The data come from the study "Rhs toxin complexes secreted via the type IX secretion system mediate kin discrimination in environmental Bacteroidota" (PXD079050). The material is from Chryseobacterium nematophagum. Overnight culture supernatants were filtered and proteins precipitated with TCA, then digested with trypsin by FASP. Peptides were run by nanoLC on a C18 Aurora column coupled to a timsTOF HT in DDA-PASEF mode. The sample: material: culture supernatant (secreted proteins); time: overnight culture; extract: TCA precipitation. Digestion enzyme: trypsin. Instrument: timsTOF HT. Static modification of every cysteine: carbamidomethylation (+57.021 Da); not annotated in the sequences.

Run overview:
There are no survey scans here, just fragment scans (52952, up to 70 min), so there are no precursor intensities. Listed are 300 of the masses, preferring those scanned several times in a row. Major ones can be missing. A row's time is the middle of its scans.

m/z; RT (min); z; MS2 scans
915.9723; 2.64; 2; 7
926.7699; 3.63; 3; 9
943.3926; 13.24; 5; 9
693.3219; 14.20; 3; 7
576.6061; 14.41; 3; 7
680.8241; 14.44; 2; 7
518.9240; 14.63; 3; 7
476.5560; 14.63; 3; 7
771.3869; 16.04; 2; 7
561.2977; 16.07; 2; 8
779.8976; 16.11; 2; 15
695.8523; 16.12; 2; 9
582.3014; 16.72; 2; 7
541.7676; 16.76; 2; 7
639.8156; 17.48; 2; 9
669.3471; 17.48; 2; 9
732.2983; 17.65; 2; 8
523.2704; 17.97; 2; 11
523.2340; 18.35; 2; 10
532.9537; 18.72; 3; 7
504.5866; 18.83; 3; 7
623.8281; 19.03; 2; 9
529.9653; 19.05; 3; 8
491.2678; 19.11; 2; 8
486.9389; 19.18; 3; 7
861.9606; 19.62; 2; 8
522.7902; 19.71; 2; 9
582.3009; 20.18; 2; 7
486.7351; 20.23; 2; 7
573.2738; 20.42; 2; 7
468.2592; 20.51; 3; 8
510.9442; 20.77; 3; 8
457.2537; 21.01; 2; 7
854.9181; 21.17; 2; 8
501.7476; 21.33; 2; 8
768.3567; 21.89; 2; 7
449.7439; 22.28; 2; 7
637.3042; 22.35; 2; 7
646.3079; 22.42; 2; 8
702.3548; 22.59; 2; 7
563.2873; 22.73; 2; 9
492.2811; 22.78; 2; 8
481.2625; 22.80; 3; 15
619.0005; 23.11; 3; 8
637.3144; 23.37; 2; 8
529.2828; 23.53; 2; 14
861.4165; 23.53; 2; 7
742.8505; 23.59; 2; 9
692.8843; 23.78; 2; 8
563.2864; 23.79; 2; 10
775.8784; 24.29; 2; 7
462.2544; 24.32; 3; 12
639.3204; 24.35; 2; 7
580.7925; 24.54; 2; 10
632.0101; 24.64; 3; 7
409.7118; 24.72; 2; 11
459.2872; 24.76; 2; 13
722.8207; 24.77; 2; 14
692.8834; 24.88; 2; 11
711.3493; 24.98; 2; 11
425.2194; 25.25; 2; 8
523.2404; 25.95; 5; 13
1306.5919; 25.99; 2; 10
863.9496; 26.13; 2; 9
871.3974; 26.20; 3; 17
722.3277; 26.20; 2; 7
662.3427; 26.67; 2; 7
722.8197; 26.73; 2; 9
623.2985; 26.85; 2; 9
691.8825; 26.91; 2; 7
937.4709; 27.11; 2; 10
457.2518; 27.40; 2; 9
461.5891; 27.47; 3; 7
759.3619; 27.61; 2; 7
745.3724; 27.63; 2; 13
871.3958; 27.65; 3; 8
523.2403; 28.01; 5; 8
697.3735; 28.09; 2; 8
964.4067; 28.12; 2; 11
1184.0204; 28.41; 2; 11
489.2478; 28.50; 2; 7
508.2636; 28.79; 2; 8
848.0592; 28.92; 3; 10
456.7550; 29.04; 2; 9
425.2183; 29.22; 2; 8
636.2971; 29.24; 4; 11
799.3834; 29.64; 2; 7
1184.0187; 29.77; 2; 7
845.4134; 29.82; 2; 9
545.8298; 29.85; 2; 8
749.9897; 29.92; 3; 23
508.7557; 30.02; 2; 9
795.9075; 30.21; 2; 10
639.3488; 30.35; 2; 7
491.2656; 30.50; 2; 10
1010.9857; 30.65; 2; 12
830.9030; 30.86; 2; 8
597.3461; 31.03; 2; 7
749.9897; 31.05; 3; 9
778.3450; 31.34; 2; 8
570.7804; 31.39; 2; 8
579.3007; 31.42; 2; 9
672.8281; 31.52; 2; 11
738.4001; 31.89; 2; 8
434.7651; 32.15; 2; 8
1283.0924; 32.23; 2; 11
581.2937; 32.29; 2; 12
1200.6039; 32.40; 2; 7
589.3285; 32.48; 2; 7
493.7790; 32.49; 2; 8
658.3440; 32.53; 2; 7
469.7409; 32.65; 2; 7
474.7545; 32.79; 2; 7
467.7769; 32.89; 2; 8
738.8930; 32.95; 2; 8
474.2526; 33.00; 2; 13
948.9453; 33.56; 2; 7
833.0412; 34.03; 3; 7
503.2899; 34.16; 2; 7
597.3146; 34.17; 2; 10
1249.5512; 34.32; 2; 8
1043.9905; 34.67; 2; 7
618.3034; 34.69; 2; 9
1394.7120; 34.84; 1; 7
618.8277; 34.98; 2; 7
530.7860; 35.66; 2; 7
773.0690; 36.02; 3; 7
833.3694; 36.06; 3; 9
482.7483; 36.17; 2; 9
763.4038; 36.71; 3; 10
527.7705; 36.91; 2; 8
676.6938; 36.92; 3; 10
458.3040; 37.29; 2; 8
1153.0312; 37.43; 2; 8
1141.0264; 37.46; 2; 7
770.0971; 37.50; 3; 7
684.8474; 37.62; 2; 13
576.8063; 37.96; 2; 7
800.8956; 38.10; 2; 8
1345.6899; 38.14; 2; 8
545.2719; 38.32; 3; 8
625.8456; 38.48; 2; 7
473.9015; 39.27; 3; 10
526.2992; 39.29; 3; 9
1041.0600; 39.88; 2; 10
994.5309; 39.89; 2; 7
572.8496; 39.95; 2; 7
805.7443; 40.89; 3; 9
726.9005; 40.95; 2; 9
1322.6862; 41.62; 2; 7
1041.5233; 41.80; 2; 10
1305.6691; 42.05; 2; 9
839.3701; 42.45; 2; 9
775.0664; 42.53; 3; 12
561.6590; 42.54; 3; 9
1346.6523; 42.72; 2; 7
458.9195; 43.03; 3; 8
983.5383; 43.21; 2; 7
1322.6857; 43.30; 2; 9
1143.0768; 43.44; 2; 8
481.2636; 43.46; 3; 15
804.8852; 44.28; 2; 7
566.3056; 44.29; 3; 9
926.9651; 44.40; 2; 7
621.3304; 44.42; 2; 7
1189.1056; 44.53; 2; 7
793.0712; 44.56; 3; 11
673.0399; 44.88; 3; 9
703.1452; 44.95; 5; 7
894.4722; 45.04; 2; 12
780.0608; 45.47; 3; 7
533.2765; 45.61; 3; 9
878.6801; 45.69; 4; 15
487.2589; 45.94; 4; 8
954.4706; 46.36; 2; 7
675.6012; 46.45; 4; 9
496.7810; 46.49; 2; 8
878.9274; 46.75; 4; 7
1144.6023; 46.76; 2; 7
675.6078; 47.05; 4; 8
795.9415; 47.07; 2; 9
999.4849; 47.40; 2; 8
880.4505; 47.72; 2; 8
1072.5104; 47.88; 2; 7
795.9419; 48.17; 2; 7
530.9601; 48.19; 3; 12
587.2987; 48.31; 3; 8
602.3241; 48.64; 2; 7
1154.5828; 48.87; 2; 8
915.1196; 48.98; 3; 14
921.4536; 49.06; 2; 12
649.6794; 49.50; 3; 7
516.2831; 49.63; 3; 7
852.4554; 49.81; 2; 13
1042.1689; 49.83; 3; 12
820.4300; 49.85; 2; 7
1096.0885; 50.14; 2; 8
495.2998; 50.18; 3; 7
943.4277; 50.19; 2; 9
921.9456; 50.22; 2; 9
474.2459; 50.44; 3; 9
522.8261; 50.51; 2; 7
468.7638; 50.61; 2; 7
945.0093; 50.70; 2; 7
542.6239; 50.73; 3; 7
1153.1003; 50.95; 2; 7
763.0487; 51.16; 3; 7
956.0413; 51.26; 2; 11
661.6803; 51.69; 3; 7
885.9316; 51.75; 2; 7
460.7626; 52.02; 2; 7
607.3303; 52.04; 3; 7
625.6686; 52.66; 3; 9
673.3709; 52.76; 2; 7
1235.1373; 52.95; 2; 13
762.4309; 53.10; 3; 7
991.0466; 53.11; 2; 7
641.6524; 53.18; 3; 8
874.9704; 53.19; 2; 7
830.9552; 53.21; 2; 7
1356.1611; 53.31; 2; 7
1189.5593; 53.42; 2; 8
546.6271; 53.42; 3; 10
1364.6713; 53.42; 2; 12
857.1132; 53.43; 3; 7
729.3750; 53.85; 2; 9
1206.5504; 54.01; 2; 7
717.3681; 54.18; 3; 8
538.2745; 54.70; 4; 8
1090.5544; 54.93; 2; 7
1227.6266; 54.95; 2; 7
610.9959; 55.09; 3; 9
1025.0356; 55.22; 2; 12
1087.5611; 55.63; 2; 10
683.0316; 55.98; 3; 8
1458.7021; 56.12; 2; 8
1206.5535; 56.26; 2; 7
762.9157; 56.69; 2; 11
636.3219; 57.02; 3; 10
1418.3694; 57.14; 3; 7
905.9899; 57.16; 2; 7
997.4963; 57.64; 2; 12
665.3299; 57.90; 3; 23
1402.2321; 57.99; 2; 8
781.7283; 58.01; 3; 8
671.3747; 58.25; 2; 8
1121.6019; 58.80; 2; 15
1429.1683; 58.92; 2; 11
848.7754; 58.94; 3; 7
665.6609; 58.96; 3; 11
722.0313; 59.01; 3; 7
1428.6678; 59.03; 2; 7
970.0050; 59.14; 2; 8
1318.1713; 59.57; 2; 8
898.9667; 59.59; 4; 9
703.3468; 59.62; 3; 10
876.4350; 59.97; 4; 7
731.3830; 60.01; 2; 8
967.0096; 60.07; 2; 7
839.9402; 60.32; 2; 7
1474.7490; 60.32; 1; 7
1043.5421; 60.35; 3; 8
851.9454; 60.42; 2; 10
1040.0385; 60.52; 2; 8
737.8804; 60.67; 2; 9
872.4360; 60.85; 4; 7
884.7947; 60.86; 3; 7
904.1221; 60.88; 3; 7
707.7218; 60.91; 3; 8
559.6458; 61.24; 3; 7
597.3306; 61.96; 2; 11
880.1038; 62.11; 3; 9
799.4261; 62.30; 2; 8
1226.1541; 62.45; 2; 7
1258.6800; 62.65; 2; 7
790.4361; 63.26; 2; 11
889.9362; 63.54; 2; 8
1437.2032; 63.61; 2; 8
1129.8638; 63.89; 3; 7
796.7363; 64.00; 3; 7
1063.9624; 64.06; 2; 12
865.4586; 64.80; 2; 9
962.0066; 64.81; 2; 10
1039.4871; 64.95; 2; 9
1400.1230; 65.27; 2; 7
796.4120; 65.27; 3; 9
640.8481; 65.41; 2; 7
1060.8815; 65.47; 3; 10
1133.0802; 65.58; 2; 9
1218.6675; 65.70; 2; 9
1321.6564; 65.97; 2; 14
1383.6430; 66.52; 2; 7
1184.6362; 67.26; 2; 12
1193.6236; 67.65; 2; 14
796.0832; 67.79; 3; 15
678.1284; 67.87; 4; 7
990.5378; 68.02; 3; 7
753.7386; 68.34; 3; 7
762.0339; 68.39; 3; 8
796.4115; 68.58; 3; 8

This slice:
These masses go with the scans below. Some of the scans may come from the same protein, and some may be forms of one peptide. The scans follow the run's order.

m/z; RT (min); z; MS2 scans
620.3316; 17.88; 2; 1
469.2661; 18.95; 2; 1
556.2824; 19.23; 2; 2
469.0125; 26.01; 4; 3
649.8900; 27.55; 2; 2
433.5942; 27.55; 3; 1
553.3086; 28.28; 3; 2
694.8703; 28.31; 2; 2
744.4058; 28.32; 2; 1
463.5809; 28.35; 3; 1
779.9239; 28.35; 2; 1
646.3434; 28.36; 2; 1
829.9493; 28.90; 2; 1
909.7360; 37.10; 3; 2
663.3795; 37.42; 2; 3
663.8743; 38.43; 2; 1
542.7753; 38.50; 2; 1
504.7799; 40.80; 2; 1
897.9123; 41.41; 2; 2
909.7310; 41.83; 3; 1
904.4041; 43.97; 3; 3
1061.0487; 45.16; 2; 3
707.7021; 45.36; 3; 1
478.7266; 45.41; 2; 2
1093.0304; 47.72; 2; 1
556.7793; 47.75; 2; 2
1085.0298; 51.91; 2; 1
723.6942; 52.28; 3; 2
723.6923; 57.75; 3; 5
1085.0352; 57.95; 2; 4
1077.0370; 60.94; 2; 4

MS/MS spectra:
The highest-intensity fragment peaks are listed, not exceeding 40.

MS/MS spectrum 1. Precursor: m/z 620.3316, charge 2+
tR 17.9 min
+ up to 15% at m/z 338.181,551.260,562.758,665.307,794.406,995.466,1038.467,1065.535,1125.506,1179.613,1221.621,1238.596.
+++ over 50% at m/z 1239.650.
Interpretation: KVYERYPER
Certainty: 0.60
Other possibilities: none close
From: Aconitate hydratase A (D1632_00970, A0A3M7LEP3), if the peptide is right
Identified fragments: {"1065.535": "b8", "995.466": "y7-NH3", "1239.650": "precursor"}

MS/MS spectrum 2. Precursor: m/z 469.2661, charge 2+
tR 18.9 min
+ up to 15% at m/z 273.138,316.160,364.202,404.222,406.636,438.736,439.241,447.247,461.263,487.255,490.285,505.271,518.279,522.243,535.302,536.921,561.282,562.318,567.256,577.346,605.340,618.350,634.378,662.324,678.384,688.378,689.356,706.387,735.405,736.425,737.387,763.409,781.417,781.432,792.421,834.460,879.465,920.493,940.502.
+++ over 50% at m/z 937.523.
Interpretation: RYLTATGR
Certainty: 0.99
Other possibilities: none close
From: Aconitate hydratase A (D1632_00970, A0A3M7LEP3)
Identified fragments: {"404.222": "y4", "505.271": "y5", "618.350": "y6", "781.417": "y7", "605.340": "b5", "706.387": "b6", "763.409": "b7", "316.160": "y3-NH3", "487.255": "y5-H2O", "688.378": "b6-H2O", "689.356": "b6-NH3", "577.346": "a5", "937.523": "precursor"}

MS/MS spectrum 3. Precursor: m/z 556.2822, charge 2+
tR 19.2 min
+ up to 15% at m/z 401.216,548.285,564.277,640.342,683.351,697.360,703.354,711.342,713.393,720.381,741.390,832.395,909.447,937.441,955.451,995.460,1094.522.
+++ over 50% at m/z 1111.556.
Interpretation: VYERYPER
Certainty: 0.99
Other possibilities: none close
From: Aconitate hydratase A (D1632_00970, A0A3M7LEP3)
Identified fragments: {"401.216": "y3", "564.277": "y4", "720.381": "y5", "548.285": "b4", "711.342": "b5", "937.441": "b7", "703.354": "y5-NH3", "832.395": "y6-NH3", "995.460": "y7-NH3", "683.351": "a5", "909.447": "a7", "1111.556": "precursor"}

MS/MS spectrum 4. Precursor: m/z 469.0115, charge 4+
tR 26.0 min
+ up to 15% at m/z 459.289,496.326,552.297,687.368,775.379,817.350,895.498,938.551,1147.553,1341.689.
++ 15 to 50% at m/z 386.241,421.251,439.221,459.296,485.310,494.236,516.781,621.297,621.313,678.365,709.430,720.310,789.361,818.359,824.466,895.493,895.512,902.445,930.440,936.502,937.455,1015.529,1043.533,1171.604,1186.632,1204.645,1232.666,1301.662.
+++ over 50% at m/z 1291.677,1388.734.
Interpretation: SKVAVPSTAHADHLIQAK
Certainty: 0.99
Other possibilities: none close
From: Aconitate hydratase A (D1632_00970, A0A3M7LEP3)
Identified fragments: {"459.289": "y4", "709.430": "y6", "824.466": "y7", "895.498": "y8", "516.781": "y9++", "552.297": "y10++", "1204.645": "y11", "1291.677": "y12", "1388.734": "y13", "386.241": "b4", "485.310": "b5", "421.251": "b9++", "1301.662": "b13", "1015.529": "y9-NH3", "1186.632": "y11-H2O", "494.236": "int PSTAH"}

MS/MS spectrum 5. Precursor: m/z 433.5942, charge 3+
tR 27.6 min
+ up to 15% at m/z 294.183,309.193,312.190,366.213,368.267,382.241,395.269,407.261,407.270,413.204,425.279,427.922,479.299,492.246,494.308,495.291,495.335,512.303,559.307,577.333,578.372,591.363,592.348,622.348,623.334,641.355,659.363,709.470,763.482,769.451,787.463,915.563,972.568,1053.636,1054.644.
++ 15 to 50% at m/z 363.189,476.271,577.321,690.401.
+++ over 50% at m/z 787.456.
Interpretation: QVVGKPLTLSEK
Certainty: 0.99
Other possibilities: none close
From: Aconitate hydratase A (D1632_00970, A0A3M7LEP3)
Identified fragments: {"363.189": "y3", "476.271": "y4", "577.321": "y5", "690.401": "y6", "787.456": "y7", "915.563": "y8", "972.568": "y9", "559.307": "y5-H2O", "769.451": "y7-H2O", "1053.636": "y10-H2O", "309.193": "b3-H2O", "366.213": "b4-H2O", "494.308": "b5-H2O", "495.291": "b5-NH3", "591.363": "b6-H2O", "592.348": "b6-NH3", "427.922": "precursor-NH3+++", "294.183": "int PLT-H2O", "312.190": "int PLT", "425.279": "int PLTL", "641.355": "int PLTLSE", "1054.644": "y10-H2O isotope"}

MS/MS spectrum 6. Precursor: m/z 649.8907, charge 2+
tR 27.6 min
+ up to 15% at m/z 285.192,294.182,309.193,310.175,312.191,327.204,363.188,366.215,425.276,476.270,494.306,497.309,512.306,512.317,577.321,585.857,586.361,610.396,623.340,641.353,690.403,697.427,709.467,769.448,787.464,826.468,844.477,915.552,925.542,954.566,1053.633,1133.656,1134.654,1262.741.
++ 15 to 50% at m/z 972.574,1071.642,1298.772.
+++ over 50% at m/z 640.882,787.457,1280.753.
Same neutral mass as scan 5, at another charge and at about the same time. Recurring here: scan 5's y3, y4, y5, y6, y7, y8 and y9.
Interpretation: QVVGKPLTLSEK
Certainty: 0.99
Other possibilities: none close
From: Aconitate hydratase A (D1632_00970, A0A3M7LEP3)
Identified fragments: {"363.188": "y3", "476.270": "y4", "577.321": "y5", "690.403": "y6", "787.457": "y7", "915.552": "y8", "972.574": "y9", "1071.642": "y10", "585.857": "y11++", "327.204": "b3", "512.317": "b5", "769.448": "y7-H2O", "954.566": "y9-H2O", "1053.633": "y10-H2O", "309.193": "b3-H2O", "310.175": "b3-NH3", "366.215": "b4-H2O", "494.306": "b5-H2O", "1134.654": "b11-H2O", "640.882": "precursor-H2O++", "1298.772": "precursor", "285.192": "int VGK", "294.182": "int PLT-H2O", "312.191": "int PLT", "425.276": "int PLTL", "512.306": "int PLTLS", "641.353": "int PLTLSE", "586.361": "y11++ isotope"}

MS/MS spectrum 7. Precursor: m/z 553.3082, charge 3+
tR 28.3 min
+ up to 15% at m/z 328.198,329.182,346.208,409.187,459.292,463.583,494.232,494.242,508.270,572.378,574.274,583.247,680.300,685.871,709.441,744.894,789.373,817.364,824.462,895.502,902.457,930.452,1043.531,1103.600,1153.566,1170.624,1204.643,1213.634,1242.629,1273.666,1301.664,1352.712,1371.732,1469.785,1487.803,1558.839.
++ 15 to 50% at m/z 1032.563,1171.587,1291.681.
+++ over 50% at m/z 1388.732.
Relative to scan 4, the neutral mass is about 215.11 Da lighter. Recurring here: scan 4's y4, y6, y7, y8, y11, y12 and y13.
Interpretation: VAVPSTAHADHLIQAK
Certainty: 0.99
Other possibilities: none close
From: Aconitate hydratase A (D1632_00970, A0A3M7LEP3)
Identified fragments: {"346.208": "y3", "459.292": "y4", "572.378": "y5", "709.441": "y6", "824.462": "y7", "895.502": "y8", "1032.563": "y9", "1103.600": "y10", "1204.643": "y11", "1291.681": "y12", "1388.732": "y13", "463.583": "y13+++", "1487.803": "y14", "1558.839": "y15", "328.198": "y3-H2O", "329.182": "y3-NH3", "508.270": "y9-NH3++", "1273.666": "y12-H2O", "685.871": "y13-H2O++", "1469.785": "y14-H2O"}

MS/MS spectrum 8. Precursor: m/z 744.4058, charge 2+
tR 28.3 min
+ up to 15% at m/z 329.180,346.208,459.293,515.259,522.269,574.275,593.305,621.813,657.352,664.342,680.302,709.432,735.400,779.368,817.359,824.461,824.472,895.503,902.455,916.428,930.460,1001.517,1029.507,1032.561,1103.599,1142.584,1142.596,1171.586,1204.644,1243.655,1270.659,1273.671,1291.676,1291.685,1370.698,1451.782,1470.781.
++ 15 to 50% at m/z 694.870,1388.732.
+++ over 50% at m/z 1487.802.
Against scan 7, this peptide measures about 170.11 Da lighter. The peaks in common include scan 7's y6, y7, y8, y9, y10, y11, y12 and y13.
Interpretation: VPSTAHADHLIQAK
Certainty: 0.99
Other possibilities: none close
From: Aconitate hydratase A (D1632_00970, A0A3M7LEP3)
Identified fragments: {"346.208": "y3", "459.293": "y4", "709.432": "y6", "824.461": "y7", "895.503": "y8", "1032.561": "y9", "1103.599": "y10", "1204.644": "y11", "1291.676": "y12", "1388.732": "y13", "694.870": "y13++", "593.305": "b6", "664.342": "b7", "779.368": "b8", "916.428": "b9", "1029.507": "b10", "515.259": "b10++", "1142.596": "b11", "1270.659": "b12", "329.180": "y3-NH3", "1273.671": "y12-H2O", "1001.517": "a10", "735.400": "precursor-H2O++", "1487.802": "precursor"}

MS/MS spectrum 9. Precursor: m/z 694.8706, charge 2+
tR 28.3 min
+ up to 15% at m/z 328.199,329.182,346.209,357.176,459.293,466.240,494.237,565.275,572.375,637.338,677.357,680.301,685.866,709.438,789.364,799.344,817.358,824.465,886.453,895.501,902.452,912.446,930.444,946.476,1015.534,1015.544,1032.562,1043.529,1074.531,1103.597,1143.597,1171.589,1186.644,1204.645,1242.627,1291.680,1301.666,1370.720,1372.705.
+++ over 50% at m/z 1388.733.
Against scan 8, this peptide measures about 99.07 Da lighter. Shared peaks include scan 8's y4, y6, y7, y8, y9, y10, y11 and y12. Shifted by that mass: scan 8's b6 to 494.237 (b5 here), b7 to 565.275 (b6 here), b8 to 680.301 (b7 here), b9 to 817.358 (b8 here), b10 to 930.444 (b9 here).
Interpretation: PSTAHADHLIQAK
Certainty: 0.99
Other possibilities: none close
From: Aconitate hydratase A (D1632_00970, A0A3M7LEP3)
Identified fragments: {"346.209": "y3", "459.293": "y4", "572.375": "y5", "709.438": "y6", "824.465": "y7", "895.501": "y8", "1032.562": "y9", "1103.597": "y10", "1204.645": "y11", "1291.680": "y12", "357.176": "b4", "494.237": "b5", "565.275": "b6", "680.301": "b7", "817.358": "b8", "930.444": "b9", "1043.529": "b10", "1171.589": "b11", "1242.627": "b12", "328.199": "y3-H2O", "329.182": "y3-NH3", "1015.534": "y9-NH3", "1186.644": "y11-H2O", "637.338": "y12-H2O++", "799.344": "b8-H2O", "466.240": "a5", "789.364": "a8", "902.452": "a9", "1143.597": "a11", "685.866": "precursor-H2O++", "1388.733": "precursor"}

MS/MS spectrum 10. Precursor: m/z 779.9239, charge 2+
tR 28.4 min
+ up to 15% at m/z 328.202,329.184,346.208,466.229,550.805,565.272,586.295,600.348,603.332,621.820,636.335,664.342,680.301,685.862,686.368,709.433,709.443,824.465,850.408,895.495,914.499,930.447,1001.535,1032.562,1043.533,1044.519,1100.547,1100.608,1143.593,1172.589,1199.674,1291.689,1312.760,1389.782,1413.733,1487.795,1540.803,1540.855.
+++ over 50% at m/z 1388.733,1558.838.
Compared with scan 8, this peptide measures about 71.04 Da heavier. Shared peaks include scan 8's y3, y6, y7, y8, y9, y12 and y13. Shifted by that mass: that scan's b6 to 664.342 (b7 here), b8 to 850.408 (b9 here), b10 to 1100.547 (b11 here).
Interpretation: AVPSTAHADHLIQAK
Certainty: 0.99
Other possibilities: none close
From: Aconitate hydratase A (D1632_00970, A0A3M7LEP3)
Identified fragments: {"346.208": "y3", "709.433": "y6", "824.465": "y7", "895.495": "y8", "1032.562": "y9", "1291.689": "y12", "1388.733": "y13", "1487.795": "y14", "664.342": "b7", "850.408": "b9", "1100.547": "b11", "329.184": "y3-NH3", "685.862": "y13-H2O++", "686.368": "y13-NH3++", "1558.838": "precursor", "565.272": "int PSTAHA"}

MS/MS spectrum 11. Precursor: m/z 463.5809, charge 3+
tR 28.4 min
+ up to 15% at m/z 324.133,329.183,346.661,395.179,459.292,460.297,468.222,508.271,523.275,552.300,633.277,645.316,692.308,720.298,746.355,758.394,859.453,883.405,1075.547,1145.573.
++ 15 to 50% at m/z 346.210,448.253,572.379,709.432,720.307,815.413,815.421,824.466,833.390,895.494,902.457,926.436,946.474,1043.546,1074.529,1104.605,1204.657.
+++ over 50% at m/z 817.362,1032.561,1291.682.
Same neutral mass as scan 9, in a different charge state and at about the same time. Recurring here: that scan's y4, y5, y6, y7, y8, y9, y11 and y12.
Interpretation: PSTAHADHLIQAK
Certainty: 0.99
Other possibilities: none close
From: Aconitate hydratase A (D1632_00970, A0A3M7LEP3)
Identified fragments: {"346.210": "y3", "459.292": "y4", "572.379": "y5", "709.432": "y6", "824.466": "y7", "895.494": "y8", "448.253": "y8++", "1032.561": "y9", "552.300": "y10++", "1204.657": "y11", "1291.682": "y12", "817.362": "b8", "1043.546": "b10", "329.183": "y3-NH3", "508.271": "y9-NH3++", "324.133": "int HAD"}

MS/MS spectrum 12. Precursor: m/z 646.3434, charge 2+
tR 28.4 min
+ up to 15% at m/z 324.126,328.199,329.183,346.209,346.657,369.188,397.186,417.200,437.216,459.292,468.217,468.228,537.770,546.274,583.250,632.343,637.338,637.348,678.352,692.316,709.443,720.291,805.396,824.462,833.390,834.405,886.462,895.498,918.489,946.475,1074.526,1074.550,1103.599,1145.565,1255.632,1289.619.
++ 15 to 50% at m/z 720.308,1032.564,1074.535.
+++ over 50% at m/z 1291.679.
Relative to scan 11, this peptide measures about 97.05 Da lighter. Shared peaks include scan 11's y3, y4, y6, y7, y8 and y9. Shifted by that mass: that scan's b8 to 720.308 (b7 here).
Interpretation: STAHADHLIQAK
Certainty: 0.99
Other possibilities: none close
From: Aconitate hydratase A (D1632_00970, A0A3M7LEP3)
Identified fragments: {"346.209": "y3", "459.292": "y4", "709.443": "y6", "824.462": "y7", "895.498": "y8", "1032.564": "y9", "1103.599": "y10", "397.186": "b4", "468.217": "b5", "583.250": "b6", "720.308": "b7", "833.390": "b8", "417.200": "b8++", "946.475": "b9", "1074.535": "b10", "537.770": "b10++", "1145.565": "b11", "328.199": "y3-H2O", "329.183": "y3-NH3", "369.188": "a4", "692.316": "a7", "805.396": "a8", "637.338": "precursor-H2O++", "1291.679": "precursor", "437.216": "int ADHL"}

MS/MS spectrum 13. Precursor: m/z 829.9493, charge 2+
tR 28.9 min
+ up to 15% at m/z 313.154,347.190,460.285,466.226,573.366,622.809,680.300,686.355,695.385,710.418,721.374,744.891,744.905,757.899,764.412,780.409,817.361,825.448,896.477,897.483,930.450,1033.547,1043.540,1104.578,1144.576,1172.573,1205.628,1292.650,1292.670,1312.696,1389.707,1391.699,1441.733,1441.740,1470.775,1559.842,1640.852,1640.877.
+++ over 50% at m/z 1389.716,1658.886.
Relative to scan 7, this peptide measures about 0.98 Da heavier. Moved by the same mass: that scan's y3 to 347.190, y4 to 460.285, y5 to 573.366, y6 to 710.418, y7 to 825.448.
Interpretation: VAVPSTAHADHLIQ[+0.9840]AK
Certainty: 0.99
Other possibilities: none close
From: Aconitate hydratase A (D1632_00970, A0A3M7LEP3)
Identified fragments: {"347.190": "y3", "460.285": "y4", "573.366": "y5", "710.418": "y6", "825.448": "y7", "896.477": "y8", "1033.547": "y9", "1104.578": "y10", "1205.628": "y11", "1292.650": "y12", "1389.716": "y13", "744.891": "y14++", "1559.842": "y15", "780.409": "y15++", "1312.696": "b13", "1441.740": "b14", "721.374": "b14++", "686.355": "y13-H2O++", "1470.775": "y14-H2O", "1658.886": "precursor", "897.483": "y8 isotope"}

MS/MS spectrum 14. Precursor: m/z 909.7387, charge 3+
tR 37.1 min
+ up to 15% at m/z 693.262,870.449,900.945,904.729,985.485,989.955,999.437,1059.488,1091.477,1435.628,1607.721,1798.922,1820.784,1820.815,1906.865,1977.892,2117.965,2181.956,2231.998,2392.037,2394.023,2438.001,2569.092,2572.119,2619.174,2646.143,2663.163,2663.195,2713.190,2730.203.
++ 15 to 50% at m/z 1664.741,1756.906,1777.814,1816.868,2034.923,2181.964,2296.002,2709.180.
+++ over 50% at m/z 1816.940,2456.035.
Interpretation: GTICNM[+15.9949]GAEIGATTSTFGYDDSMRR
Certainty: 0.99
Other possibilities: none close
From: Aconitate hydratase A (D1632_00970, A0A3M7LEP3)
Identified fragments: {"999.437": "y8", "1435.628": "y12", "1607.721": "y14", "1664.741": "y15", "1777.814": "y16", "1906.865": "y17", "1977.892": "y18", "2034.923": "y19", "2181.956": "y20", "1091.477": "y20++", "2296.002": "y21", "2456.035": "y22", "2569.092": "y23", "693.262": "b6", "2117.965": "y20-CH4SO", "1059.488": "y20-CH4SO++", "2231.998": "y21-CH4SO", "2392.037": "y22-CH4SO", "2438.001": "y22-H2O"}

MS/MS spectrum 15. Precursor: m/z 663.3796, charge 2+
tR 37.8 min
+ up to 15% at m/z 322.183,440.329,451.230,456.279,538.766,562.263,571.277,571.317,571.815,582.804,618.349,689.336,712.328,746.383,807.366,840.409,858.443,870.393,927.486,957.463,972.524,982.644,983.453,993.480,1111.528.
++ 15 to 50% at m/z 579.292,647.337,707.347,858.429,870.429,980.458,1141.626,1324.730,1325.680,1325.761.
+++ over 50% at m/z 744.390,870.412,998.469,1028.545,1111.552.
Interpretation: AILGINPGSEQVK
Certainty: 0.90
Other possibilities: none close
From: Aconitate hydratase A (D1632_00970, A0A3M7LEP3)
Identified fragments: {"647.337": "y6", "744.390": "y7", "858.429": "y8", "1028.545": "y10", "1141.626": "y11", "571.317": "y11++", "571.815": "y11++ isotope"}
Further peaks fit a co-eluting peptide: TILQYQQEFR (2+, m/z 663.35): y3 451.230, y4 579.292, y5 707.347, y6 870.412, y7 998.469, y8 1111.552

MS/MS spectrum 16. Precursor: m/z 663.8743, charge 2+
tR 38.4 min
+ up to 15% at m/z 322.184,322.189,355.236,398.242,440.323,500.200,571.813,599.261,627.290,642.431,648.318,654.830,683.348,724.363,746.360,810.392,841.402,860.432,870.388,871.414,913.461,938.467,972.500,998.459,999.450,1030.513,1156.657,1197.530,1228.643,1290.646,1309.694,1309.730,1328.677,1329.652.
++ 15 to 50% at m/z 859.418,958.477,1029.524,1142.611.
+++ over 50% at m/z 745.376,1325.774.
Compared with scan 15, the neutral mass is about 0.99 Da heavier. Moved by the same mass: that scan's y6 to 648.318, y7 to 745.376, y8 to 859.418, y10 to 1029.524, y11 to 1142.611.
Interpretation: AILGINPGSEQ[+0.9840]VK
Certainty: 0.90
Other possibilities: none close
From: Aconitate hydratase A (D1632_00970, A0A3M7LEP3)
Identified fragments: {"648.318": "y6", "745.376": "y7", "859.418": "y8", "972.500": "y9", "1029.524": "y10", "1142.611": "y11", "571.813": "y11++", "355.236": "b4", "841.402": "y8-H2O", "398.242": "int LGIN", "500.200": "int PGSEQ[+0.9840]"}

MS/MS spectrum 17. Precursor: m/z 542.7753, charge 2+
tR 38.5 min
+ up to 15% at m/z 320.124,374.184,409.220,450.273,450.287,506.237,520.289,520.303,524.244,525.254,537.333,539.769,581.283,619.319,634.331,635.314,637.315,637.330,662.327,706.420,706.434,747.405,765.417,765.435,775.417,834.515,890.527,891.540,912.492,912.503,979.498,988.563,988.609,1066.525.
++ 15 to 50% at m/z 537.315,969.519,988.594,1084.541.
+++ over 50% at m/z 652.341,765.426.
Interpretation: DGFLDSFRK
Certainty: 0.99
Other possibilities: none close
From: Aconitate hydratase A (D1632_00970, A0A3M7LEP3)
Identified fragments: {"450.287": "y3", "537.315": "y4", "652.341": "y5", "765.426": "y6", "912.492": "y7", "969.519": "y8", "320.124": "b3", "520.289": "y4-NH3", "634.331": "y5-H2O", "635.314": "y5-NH3", "1084.541": "precursor", "506.237": "int DSFR"}

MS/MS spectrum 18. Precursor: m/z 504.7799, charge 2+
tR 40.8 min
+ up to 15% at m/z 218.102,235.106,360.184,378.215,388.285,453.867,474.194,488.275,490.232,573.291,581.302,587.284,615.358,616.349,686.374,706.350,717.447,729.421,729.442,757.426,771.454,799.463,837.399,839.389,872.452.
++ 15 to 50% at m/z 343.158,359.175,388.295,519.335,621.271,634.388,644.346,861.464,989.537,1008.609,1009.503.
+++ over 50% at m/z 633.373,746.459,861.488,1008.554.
Interpretation: FDINMIKK
Certainty: 0.99
Other possibilities: none close
From: Aconitate hydratase A (D1632_00970, A0A3M7LEP3)
Identified fragments: {"388.295": "y3", "519.335": "y4", "633.373": "y5", "746.459": "y6", "861.488": "y7", "490.232": "b4", "621.271": "b5", "616.349": "y5-NH3", "729.442": "y6-NH3", "235.106": "a2", "1008.554": "precursor", "359.175": "int INM"}

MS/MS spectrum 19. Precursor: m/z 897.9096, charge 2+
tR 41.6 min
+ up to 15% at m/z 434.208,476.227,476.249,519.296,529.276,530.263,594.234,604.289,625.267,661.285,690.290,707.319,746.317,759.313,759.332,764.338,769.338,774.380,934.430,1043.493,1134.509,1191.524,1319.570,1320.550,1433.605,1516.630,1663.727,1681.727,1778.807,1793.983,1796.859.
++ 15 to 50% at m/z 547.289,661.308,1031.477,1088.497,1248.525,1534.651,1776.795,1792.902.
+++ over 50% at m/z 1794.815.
Interpretation: IFTNACGPCIGQWDR
Certainty: 0.99
Other possibilities: none close
From: Aconitate hydratase A (D1632_00970, A0A3M7LEP3)
Identified fragments: {"476.227": "y3", "604.289": "y4", "661.308": "y5", "774.380": "y6", "934.430": "y7", "1031.477": "y8", "1088.497": "y9", "1248.525": "y10", "1433.605": "y12", "1534.651": "y13", "1681.727": "y14", "476.249": "b4", "547.289": "b5", "707.319": "b6", "764.338": "b7", "1134.509": "b10", "1191.524": "b11", "1319.570": "b12", "1516.630": "y13-H2O", "759.313": "y13-NH3++", "1663.727": "y14-H2O", "529.276": "b5-H2O", "530.263": "b5-NH3", "690.290": "b6-NH3", "519.296": "a5", "1794.815": "precursor", "434.208": "int FTNA"}

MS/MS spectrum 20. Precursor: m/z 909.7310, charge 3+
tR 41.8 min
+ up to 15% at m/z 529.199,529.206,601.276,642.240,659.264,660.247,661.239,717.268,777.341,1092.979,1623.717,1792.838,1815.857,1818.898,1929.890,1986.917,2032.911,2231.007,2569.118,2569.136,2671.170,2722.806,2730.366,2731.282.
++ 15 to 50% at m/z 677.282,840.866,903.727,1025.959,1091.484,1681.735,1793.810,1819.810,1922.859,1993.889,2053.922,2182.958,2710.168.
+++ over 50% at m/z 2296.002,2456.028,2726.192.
Same precursor as scan 14, but 5 min later. A modification may sit on another residue here, which would move the fragments between the two sites. The peaks in common include scan 14's y20++, y21, y22 and y23.
Interpretation: GTICNMGAEIGATTSTFGYDDSM[+15.9949]RR
Certainty: 0.90
Other possibilities: none close
From: Aconitate hydratase A (D1632_00970, A0A3M7LEP3)
Identified fragments: {"1623.717": "y14", "840.866": "y15++", "1793.810": "y16", "1922.859": "y17", "1993.889": "y18", "1025.959": "y19++", "1091.484": "y20++", "2296.002": "y21", "2456.028": "y22", "2569.118": "y23", "677.282": "b6", "777.341": "y6-H2O", "1929.890": "y18-CH4SO", "1986.917": "y19-CH4SO", "2032.911": "y19-H2O", "529.206": "b5-NH3", "659.264": "b6-H2O", "660.247": "b6-NH3", "717.268": "b7-NH3", "903.727": "precursor-H2O+++"}

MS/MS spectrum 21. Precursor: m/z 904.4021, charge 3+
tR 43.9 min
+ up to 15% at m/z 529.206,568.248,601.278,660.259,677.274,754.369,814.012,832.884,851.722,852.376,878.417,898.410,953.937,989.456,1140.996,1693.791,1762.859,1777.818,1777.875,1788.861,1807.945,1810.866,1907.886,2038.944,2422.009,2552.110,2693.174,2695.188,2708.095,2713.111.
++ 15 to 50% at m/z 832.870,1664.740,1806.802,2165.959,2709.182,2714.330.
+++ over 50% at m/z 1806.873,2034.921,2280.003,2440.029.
Compared with scan 20, the neutral mass is about 15.99 Da lighter. The peaks in common include that scan's b6. Shifted by that mass, divided by the ion's charge: that scan's y15++ to 832.870, y16 to 1777.818, y21 to 2280.003, y22 to 2440.029.
Interpretation: GTICNMGAEIGATTSTFGYDDSMRR
Certainty: 0.90
Other possibilities: none close
From: Aconitate hydratase A (D1632_00970, A0A3M7LEP3)
Identified fragments: {"1664.740": "y15", "832.870": "y15++", "1777.818": "y16", "953.937": "y17++", "989.456": "y18++", "2034.921": "y19", "2165.959": "y20", "2280.003": "y21", "2440.029": "y22", "814.012": "y22+++", "677.274": "b6", "2422.009": "y22-H2O", "529.206": "b5-NH3"}

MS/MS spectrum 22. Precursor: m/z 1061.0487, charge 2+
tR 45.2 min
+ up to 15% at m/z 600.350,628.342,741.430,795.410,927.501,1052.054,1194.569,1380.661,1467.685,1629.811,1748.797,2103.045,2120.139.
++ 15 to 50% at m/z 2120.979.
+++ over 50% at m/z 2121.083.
Interpretation: ILYTHLWEGNVTQVYER
Certainty: 0.90
Other possibilities: none close
From: Aconitate hydratase A (D1632_00970, A0A3M7LEP3)
Identified fragments: {"795.410": "y6", "1194.569": "y10", "1380.661": "y11", "628.342": "b5", "741.430": "b6", "927.501": "b7", "600.350": "a5", "1052.054": "precursor-H2O++", "2121.083": "precursor"}

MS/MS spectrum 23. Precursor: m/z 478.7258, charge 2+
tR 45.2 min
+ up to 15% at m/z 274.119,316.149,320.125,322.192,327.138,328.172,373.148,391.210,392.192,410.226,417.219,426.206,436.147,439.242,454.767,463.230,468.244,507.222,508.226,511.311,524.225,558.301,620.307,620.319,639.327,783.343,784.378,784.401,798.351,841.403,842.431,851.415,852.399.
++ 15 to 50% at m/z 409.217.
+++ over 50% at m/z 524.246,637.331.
Compared with scan 17, the neutral mass is about 128.10 Da lighter. The peaks in common include scan 17's b3. Shifted by that mass: scan 17's y3 to 322.192 (y2 here), y4 to 409.217 (y3 here), y5 to 524.246 (y4 here), y6 to 637.331 (y5 here), y7 to 784.401 (y6 here).
Interpretation: DGFLDSFR
Certainty: 0.99
Other possibilities: none close
From: Aconitate hydratase A (D1632_00970, A0A3M7LEP3)
Identified fragments: {"322.192": "y2", "409.217": "y3", "524.246": "y4", "637.331": "y5", "784.401": "y6", "320.125": "b3", "391.210": "y3-H2O", "392.192": "y3-NH3", "507.222": "y4-NH3", "620.307": "y5-NH3", "316.149": "int LDS"}

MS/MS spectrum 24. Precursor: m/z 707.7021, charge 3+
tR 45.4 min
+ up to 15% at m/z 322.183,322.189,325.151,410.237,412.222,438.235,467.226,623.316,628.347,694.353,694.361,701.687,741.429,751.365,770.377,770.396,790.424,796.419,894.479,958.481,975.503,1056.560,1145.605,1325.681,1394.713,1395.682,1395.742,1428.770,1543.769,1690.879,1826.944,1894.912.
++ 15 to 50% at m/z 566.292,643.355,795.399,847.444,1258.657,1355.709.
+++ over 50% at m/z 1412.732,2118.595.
The same neutral mass as scan 22, at another charge and at about the same time. Shared peaks include scan 22's b5, b6 and y6.
Interpretation: ILYTHLWEGNVTQVYER
Certainty: 0.90
Other possibilities: none close
From: Aconitate hydratase A (D1632_00970, A0A3M7LEP3)
Identified fragments: {"467.226": "y3", "566.292": "y4", "694.353": "y5", "795.399": "y6", "894.479": "y7", "1894.912": "y15", "628.347": "b5", "741.429": "b6", "1056.560": "b8", "701.687": "precursor-H2O+++"}

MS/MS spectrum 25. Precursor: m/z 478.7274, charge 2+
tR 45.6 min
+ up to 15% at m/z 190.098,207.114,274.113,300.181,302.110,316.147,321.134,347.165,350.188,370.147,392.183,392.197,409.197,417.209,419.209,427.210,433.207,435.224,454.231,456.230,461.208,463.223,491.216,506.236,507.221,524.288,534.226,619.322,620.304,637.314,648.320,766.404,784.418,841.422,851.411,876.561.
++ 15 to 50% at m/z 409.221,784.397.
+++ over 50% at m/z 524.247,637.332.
Same precursor as scan 23 and at about the same time. The peaks in common include scan 23's y3, y4, y5 and y6.
Interpretation: DGFLDSFR
Certainty: 0.99
Other possibilities: none close
From: Aconitate hydratase A (D1632_00970, A0A3M7LEP3)
Identified fragments: {"409.221": "y3", "524.247": "y4", "637.332": "y5", "784.397": "y6", "841.422": "y7", "433.207": "b4", "392.197": "y3-NH3", "506.236": "y4-H2O", "507.221": "y4-NH3", "619.322": "y5-H2O", "620.304": "y5-NH3", "302.110": "b3-H2O", "463.223": "int FLDS"}

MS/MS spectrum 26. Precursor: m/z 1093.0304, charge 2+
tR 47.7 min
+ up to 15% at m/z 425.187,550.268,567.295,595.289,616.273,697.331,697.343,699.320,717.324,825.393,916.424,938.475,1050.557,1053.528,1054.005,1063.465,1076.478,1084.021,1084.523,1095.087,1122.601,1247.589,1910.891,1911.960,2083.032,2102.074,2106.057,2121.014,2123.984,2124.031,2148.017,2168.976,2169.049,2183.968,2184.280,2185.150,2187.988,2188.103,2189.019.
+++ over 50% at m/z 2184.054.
Interpretation: VAMQDATAQM[+15.9949]ALLQFM[+15.9949]QAGK
Certainty: 0.90
Other possibilities: none close
From: Aconitate hydratase A (D1632_00970, A0A3M7LEP3)
Identified fragments: {"550.268": "y5", "697.331": "y6", "825.393": "y7", "938.475": "y8", "1122.601": "y10", "616.273": "b6", "717.324": "b7", "916.424": "b9", "1063.465": "b10", "1247.589": "b12", "1910.891": "b17", "699.320": "b7-H2O", "1084.021": "precursor-H2O++", "1084.523": "precursor-NH3++"}

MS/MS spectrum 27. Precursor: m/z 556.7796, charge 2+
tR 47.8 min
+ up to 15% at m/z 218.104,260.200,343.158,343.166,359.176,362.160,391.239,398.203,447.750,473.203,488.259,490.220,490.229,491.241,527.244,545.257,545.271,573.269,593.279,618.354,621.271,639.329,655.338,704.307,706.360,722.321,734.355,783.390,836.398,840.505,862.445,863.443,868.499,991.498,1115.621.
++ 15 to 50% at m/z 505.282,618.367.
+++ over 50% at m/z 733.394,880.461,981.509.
Interpretation: MTFDINMIK
Certainty: 0.99
Other possibilities: none close
From: Aconitate hydratase A (D1632_00970, A0A3M7LEP3)
Identified fragments: {"260.200": "y2", "391.239": "y3", "505.282": "y4", "618.367": "y5", "733.394": "y6", "880.461": "y7", "981.509": "y8", "722.321": "b6", "488.259": "y4-NH3", "862.445": "y7-H2O", "863.443": "y7-NH3", "704.307": "b6-H2O", "359.176": "int INM", "490.229": "int FDIN"}

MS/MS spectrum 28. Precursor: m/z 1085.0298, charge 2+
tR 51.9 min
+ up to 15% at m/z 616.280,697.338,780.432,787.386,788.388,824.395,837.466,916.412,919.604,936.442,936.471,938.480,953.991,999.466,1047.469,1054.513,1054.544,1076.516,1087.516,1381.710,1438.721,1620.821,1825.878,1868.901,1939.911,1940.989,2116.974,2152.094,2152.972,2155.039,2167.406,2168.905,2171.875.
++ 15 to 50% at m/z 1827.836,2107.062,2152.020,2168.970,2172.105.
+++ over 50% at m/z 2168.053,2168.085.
Compared with scan 26, this peptide measures about 16.00 Da lighter. Recurring here: scan 26's b6, b9, y6 and y8. Moved by the same mass: that scan's b10 to 1047.469.
Interpretation: VAMQDATAQMALLQFM[+15.9949]QAGK
Certainty: 0.90
Other possibilities: none close
From: Aconitate hydratase A (D1632_00970, A0A3M7LEP3)
Identified fragments: {"697.338": "y6", "938.480": "y8", "1381.710": "y12", "616.280": "b6", "916.412": "b9", "1047.469": "b10", "1076.516": "precursor-NH3++"}

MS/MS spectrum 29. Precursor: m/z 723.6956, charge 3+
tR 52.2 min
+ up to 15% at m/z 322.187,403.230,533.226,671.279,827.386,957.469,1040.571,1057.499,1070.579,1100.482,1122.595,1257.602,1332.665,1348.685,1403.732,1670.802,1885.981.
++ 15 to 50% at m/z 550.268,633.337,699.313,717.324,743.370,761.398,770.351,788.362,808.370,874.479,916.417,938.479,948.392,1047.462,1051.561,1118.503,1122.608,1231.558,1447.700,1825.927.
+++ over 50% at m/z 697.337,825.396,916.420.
Same neutral mass as scan 28, in a different charge state and at about the same time. Recurring here: that scan's b9, b10, y6 and y8.
Interpretation: VAMQDATAQMALLQFM[+15.9949]QAGK
Certainty: 0.99
Other possibilities: none close
From: Aconitate hydratase A (D1632_00970, A0A3M7LEP3)
Identified fragments: {"403.230": "y4", "550.268": "y5", "697.337": "y6", "825.396": "y7", "938.479": "y8", "1051.561": "y9", "1122.595": "y10", "717.324": "b7", "788.362": "b8", "916.420": "b9", "1047.462": "b10", "1118.503": "b11", "633.337": "y6-CH4SO", "761.398": "y7-CH4SO", "808.370": "y7-NH3", "874.479": "y8-CH4SO", "699.313": "b7-H2O", "770.351": "b8-H2O", "1100.482": "b11-H2O"}

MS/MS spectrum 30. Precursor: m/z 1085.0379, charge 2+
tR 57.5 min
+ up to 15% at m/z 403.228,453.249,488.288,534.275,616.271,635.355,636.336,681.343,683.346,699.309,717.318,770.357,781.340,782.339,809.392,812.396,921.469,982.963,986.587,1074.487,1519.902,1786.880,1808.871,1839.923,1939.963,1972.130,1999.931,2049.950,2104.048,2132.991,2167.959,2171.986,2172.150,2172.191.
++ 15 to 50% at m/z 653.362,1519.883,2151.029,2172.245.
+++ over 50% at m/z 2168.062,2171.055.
Against scan 26, the neutral mass is about 15.99 Da lighter. The peaks in common include that scan's b6 and b7. Moved by the same mass: that scan's y5 to 534.275, y6 to 681.343, y7 to 809.392.
Interpretation: VAMQDATAQM[+15.9949]ALLQFMQAGK
Certainty: 0.90
Other possibilities: none close
From: Aconitate hydratase A (D1632_00970, A0A3M7LEP3)
Identified fragments: {"403.228": "y4", "534.275": "y5", "681.343": "y6", "809.392": "y7", "616.271": "b6", "717.318": "b7", "699.309": "b7-H2O"}

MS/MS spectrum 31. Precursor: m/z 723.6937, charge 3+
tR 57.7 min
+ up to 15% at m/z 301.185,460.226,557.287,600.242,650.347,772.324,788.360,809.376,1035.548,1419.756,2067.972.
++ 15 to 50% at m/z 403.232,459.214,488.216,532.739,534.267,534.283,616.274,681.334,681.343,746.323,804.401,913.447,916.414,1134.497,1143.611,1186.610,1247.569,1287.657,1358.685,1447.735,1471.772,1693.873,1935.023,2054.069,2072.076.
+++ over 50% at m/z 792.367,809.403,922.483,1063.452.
Same neutral mass as scan 30, in a different charge state and at about the same time. Recurring here: scan 30's b6, y4, y5, y6 and y7.
Interpretation: VAMQDATAQM[+15.9949]ALLQFMQAGK
Certainty: 0.99
Other possibilities: none close
From: Aconitate hydratase A (D1632_00970, A0A3M7LEP3)
Identified fragments: {"403.232": "y4", "534.267": "y5", "681.343": "y6", "809.403": "y7", "922.483": "y8", "1035.548": "y9", "616.274": "b6", "788.360": "b8", "916.414": "b9", "1063.452": "b10", "1134.497": "b11", "1247.569": "b12", "792.367": "y7-NH3", "804.401": "y15-NH3++"}

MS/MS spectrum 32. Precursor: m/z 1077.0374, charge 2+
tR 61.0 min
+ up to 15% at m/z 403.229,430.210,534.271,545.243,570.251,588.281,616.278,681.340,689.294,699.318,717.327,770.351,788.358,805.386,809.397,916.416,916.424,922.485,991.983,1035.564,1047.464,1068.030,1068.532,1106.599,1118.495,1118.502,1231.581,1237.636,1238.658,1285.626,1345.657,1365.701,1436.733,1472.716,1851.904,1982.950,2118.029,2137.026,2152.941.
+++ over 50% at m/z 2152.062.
Relative to scan 28, the neutral mass is about 15.98 Da lighter. The peaks in common include that scan's b6, b9 and b10. Moved by the same mass: scan 28's y6 to 681.340, y8 to 922.485, y12 to 1365.701.
Interpretation: VAMQDATAQMALLQFMQAGK
Certainty: 0.99
Other possibilities: none close
From: Aconitate hydratase A (D1632_00970, A0A3M7LEP3)
Identified fragments: {"403.229": "y4", "534.271": "y5", "681.340": "y6", "809.397": "y7", "922.485": "y8", "1035.564": "y9", "1106.599": "y10", "1237.636": "y11", "1365.701": "y12", "1436.733": "y13", "1851.904": "y17", "1982.950": "y18", "991.983": "y18++", "430.210": "b4", "545.243": "b5", "616.278": "b6", "717.327": "b7", "788.358": "b8", "916.416": "b9", "1047.464": "b10", "1118.495": "b11", "1231.581": "b12", "1472.716": "b14", "699.318": "b7-H2O", "770.351": "b8-H2O", "588.281": "a6", "1068.030": "precursor-H2O++", "1068.532": "precursor-NH3++"}

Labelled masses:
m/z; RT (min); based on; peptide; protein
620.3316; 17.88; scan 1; KVYERYPER (uncertain); Aconitate hydratase A (A0A3M7LEP3), if the peptide is right
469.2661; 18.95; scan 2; RYLTATGR; Aconitate hydratase A (A0A3M7LEP3)
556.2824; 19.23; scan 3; VYERYPER; Aconitate hydratase A (A0A3M7LEP3)
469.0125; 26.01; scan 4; SKVAVPSTAHADHLIQAK; Aconitate hydratase A (A0A3M7LEP3)
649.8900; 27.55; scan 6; QVVGKPLTLSEK; Aconitate hydratase A (A0A3M7LEP3)
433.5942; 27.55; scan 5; QVVGKPLTLSEK; Aconitate hydratase A (A0A3M7LEP3)
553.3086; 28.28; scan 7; VAVPSTAHADHLIQAK; Aconitate hydratase A (A0A3M7LEP3)
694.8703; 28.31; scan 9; PSTAHADHLIQAK; Aconitate hydratase A (A0A3M7LEP3)
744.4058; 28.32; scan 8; VPSTAHADHLIQAK; Aconitate hydratase A (A0A3M7LEP3)
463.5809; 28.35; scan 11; PSTAHADHLIQAK; Aconitate hydratase A (A0A3M7LEP3)
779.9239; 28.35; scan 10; AVPSTAHADHLIQAK; Aconitate hydratase A (A0A3M7LEP3)
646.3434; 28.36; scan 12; STAHADHLIQAK; Aconitate hydratase A (A0A3M7LEP3)
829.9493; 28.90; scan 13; VAVPSTAHADHLIQ[+0.9840]AK; Aconitate hydratase A (A0A3M7LEP3)
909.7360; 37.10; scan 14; GTICNM[+15.9949]GAEIGATTSTFGYDDSMRR; Aconitate hydratase A (A0A3M7LEP3)
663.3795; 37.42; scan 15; AILGINPGSEQVK; Aconitate hydratase A (A0A3M7LEP3)
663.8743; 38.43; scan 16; AILGINPGSEQ[+0.9840]VK; Aconitate hydratase A (A0A3M7LEP3)
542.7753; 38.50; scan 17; DGFLDSFRK; Aconitate hydratase A (A0A3M7LEP3)
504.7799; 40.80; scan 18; FDINMIKK; Aconitate hydratase A (A0A3M7LEP3)
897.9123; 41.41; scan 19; IFTNACGPCIGQWDR; Aconitate hydratase A (A0A3M7LEP3)
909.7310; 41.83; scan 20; GTICNMGAEIGATTSTFGYDDSM[+15.9949]RR; Aconitate hydratase A (A0A3M7LEP3)
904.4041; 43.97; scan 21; GTICNMGAEIGATTSTFGYDDSMRR; Aconitate hydratase A (A0A3M7LEP3)
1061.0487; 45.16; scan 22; ILYTHLWEGNVTQVYER; Aconitate hydratase A (A0A3M7LEP3)
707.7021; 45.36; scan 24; ILYTHLWEGNVTQVYER; Aconitate hydratase A (A0A3M7LEP3)
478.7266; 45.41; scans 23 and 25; DGFLDSFR; Aconitate hydratase A (A0A3M7LEP3)
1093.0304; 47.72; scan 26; VAMQDATAQM[+15.9949]ALLQFM[+15.9949]QAGK; Aconitate hydratase A (A0A3M7LEP3)
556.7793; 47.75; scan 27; MTFDINMIK; Aconitate hydratase A (A0A3M7LEP3)
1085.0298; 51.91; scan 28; VAMQDATAQMALLQFM[+15.9949]QAGK; Aconitate hydratase A (A0A3M7LEP3)
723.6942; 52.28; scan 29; VAMQDATAQMALLQFM[+15.9949]QAGK; Aconitate hydratase A (A0A3M7LEP3)
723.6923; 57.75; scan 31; VAMQDATAQM[+15.9949]ALLQFMQAGK; Aconitate hydratase A (A0A3M7LEP3)
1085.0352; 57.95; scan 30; VAMQDATAQM[+15.9949]ALLQFMQAGK; Aconitate hydratase A (A0A3M7LEP3)
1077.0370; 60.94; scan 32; VAMQDATAQMALLQFMQAGK; Aconitate hydratase A (A0A3M7LEP3)

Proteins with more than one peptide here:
- Scans 2, 3, 4, 5, 6, 7, 8, 9, 10, 11, 12, 13, 14, 15, 16, 17, 18, 19, 20, 21, 22, 23, 24, 25, 26, 27, 28, 29, 30, 31 and 32: 18 peptides of Aconitate hydratase A (D1632_00970, A0A3M7LEP3). These scans cover residues 1-18, 24-52, 64-101, 249-280, 386-398, 404-412 and 418-432 of its 756 residues. Scan 1 may belong here too.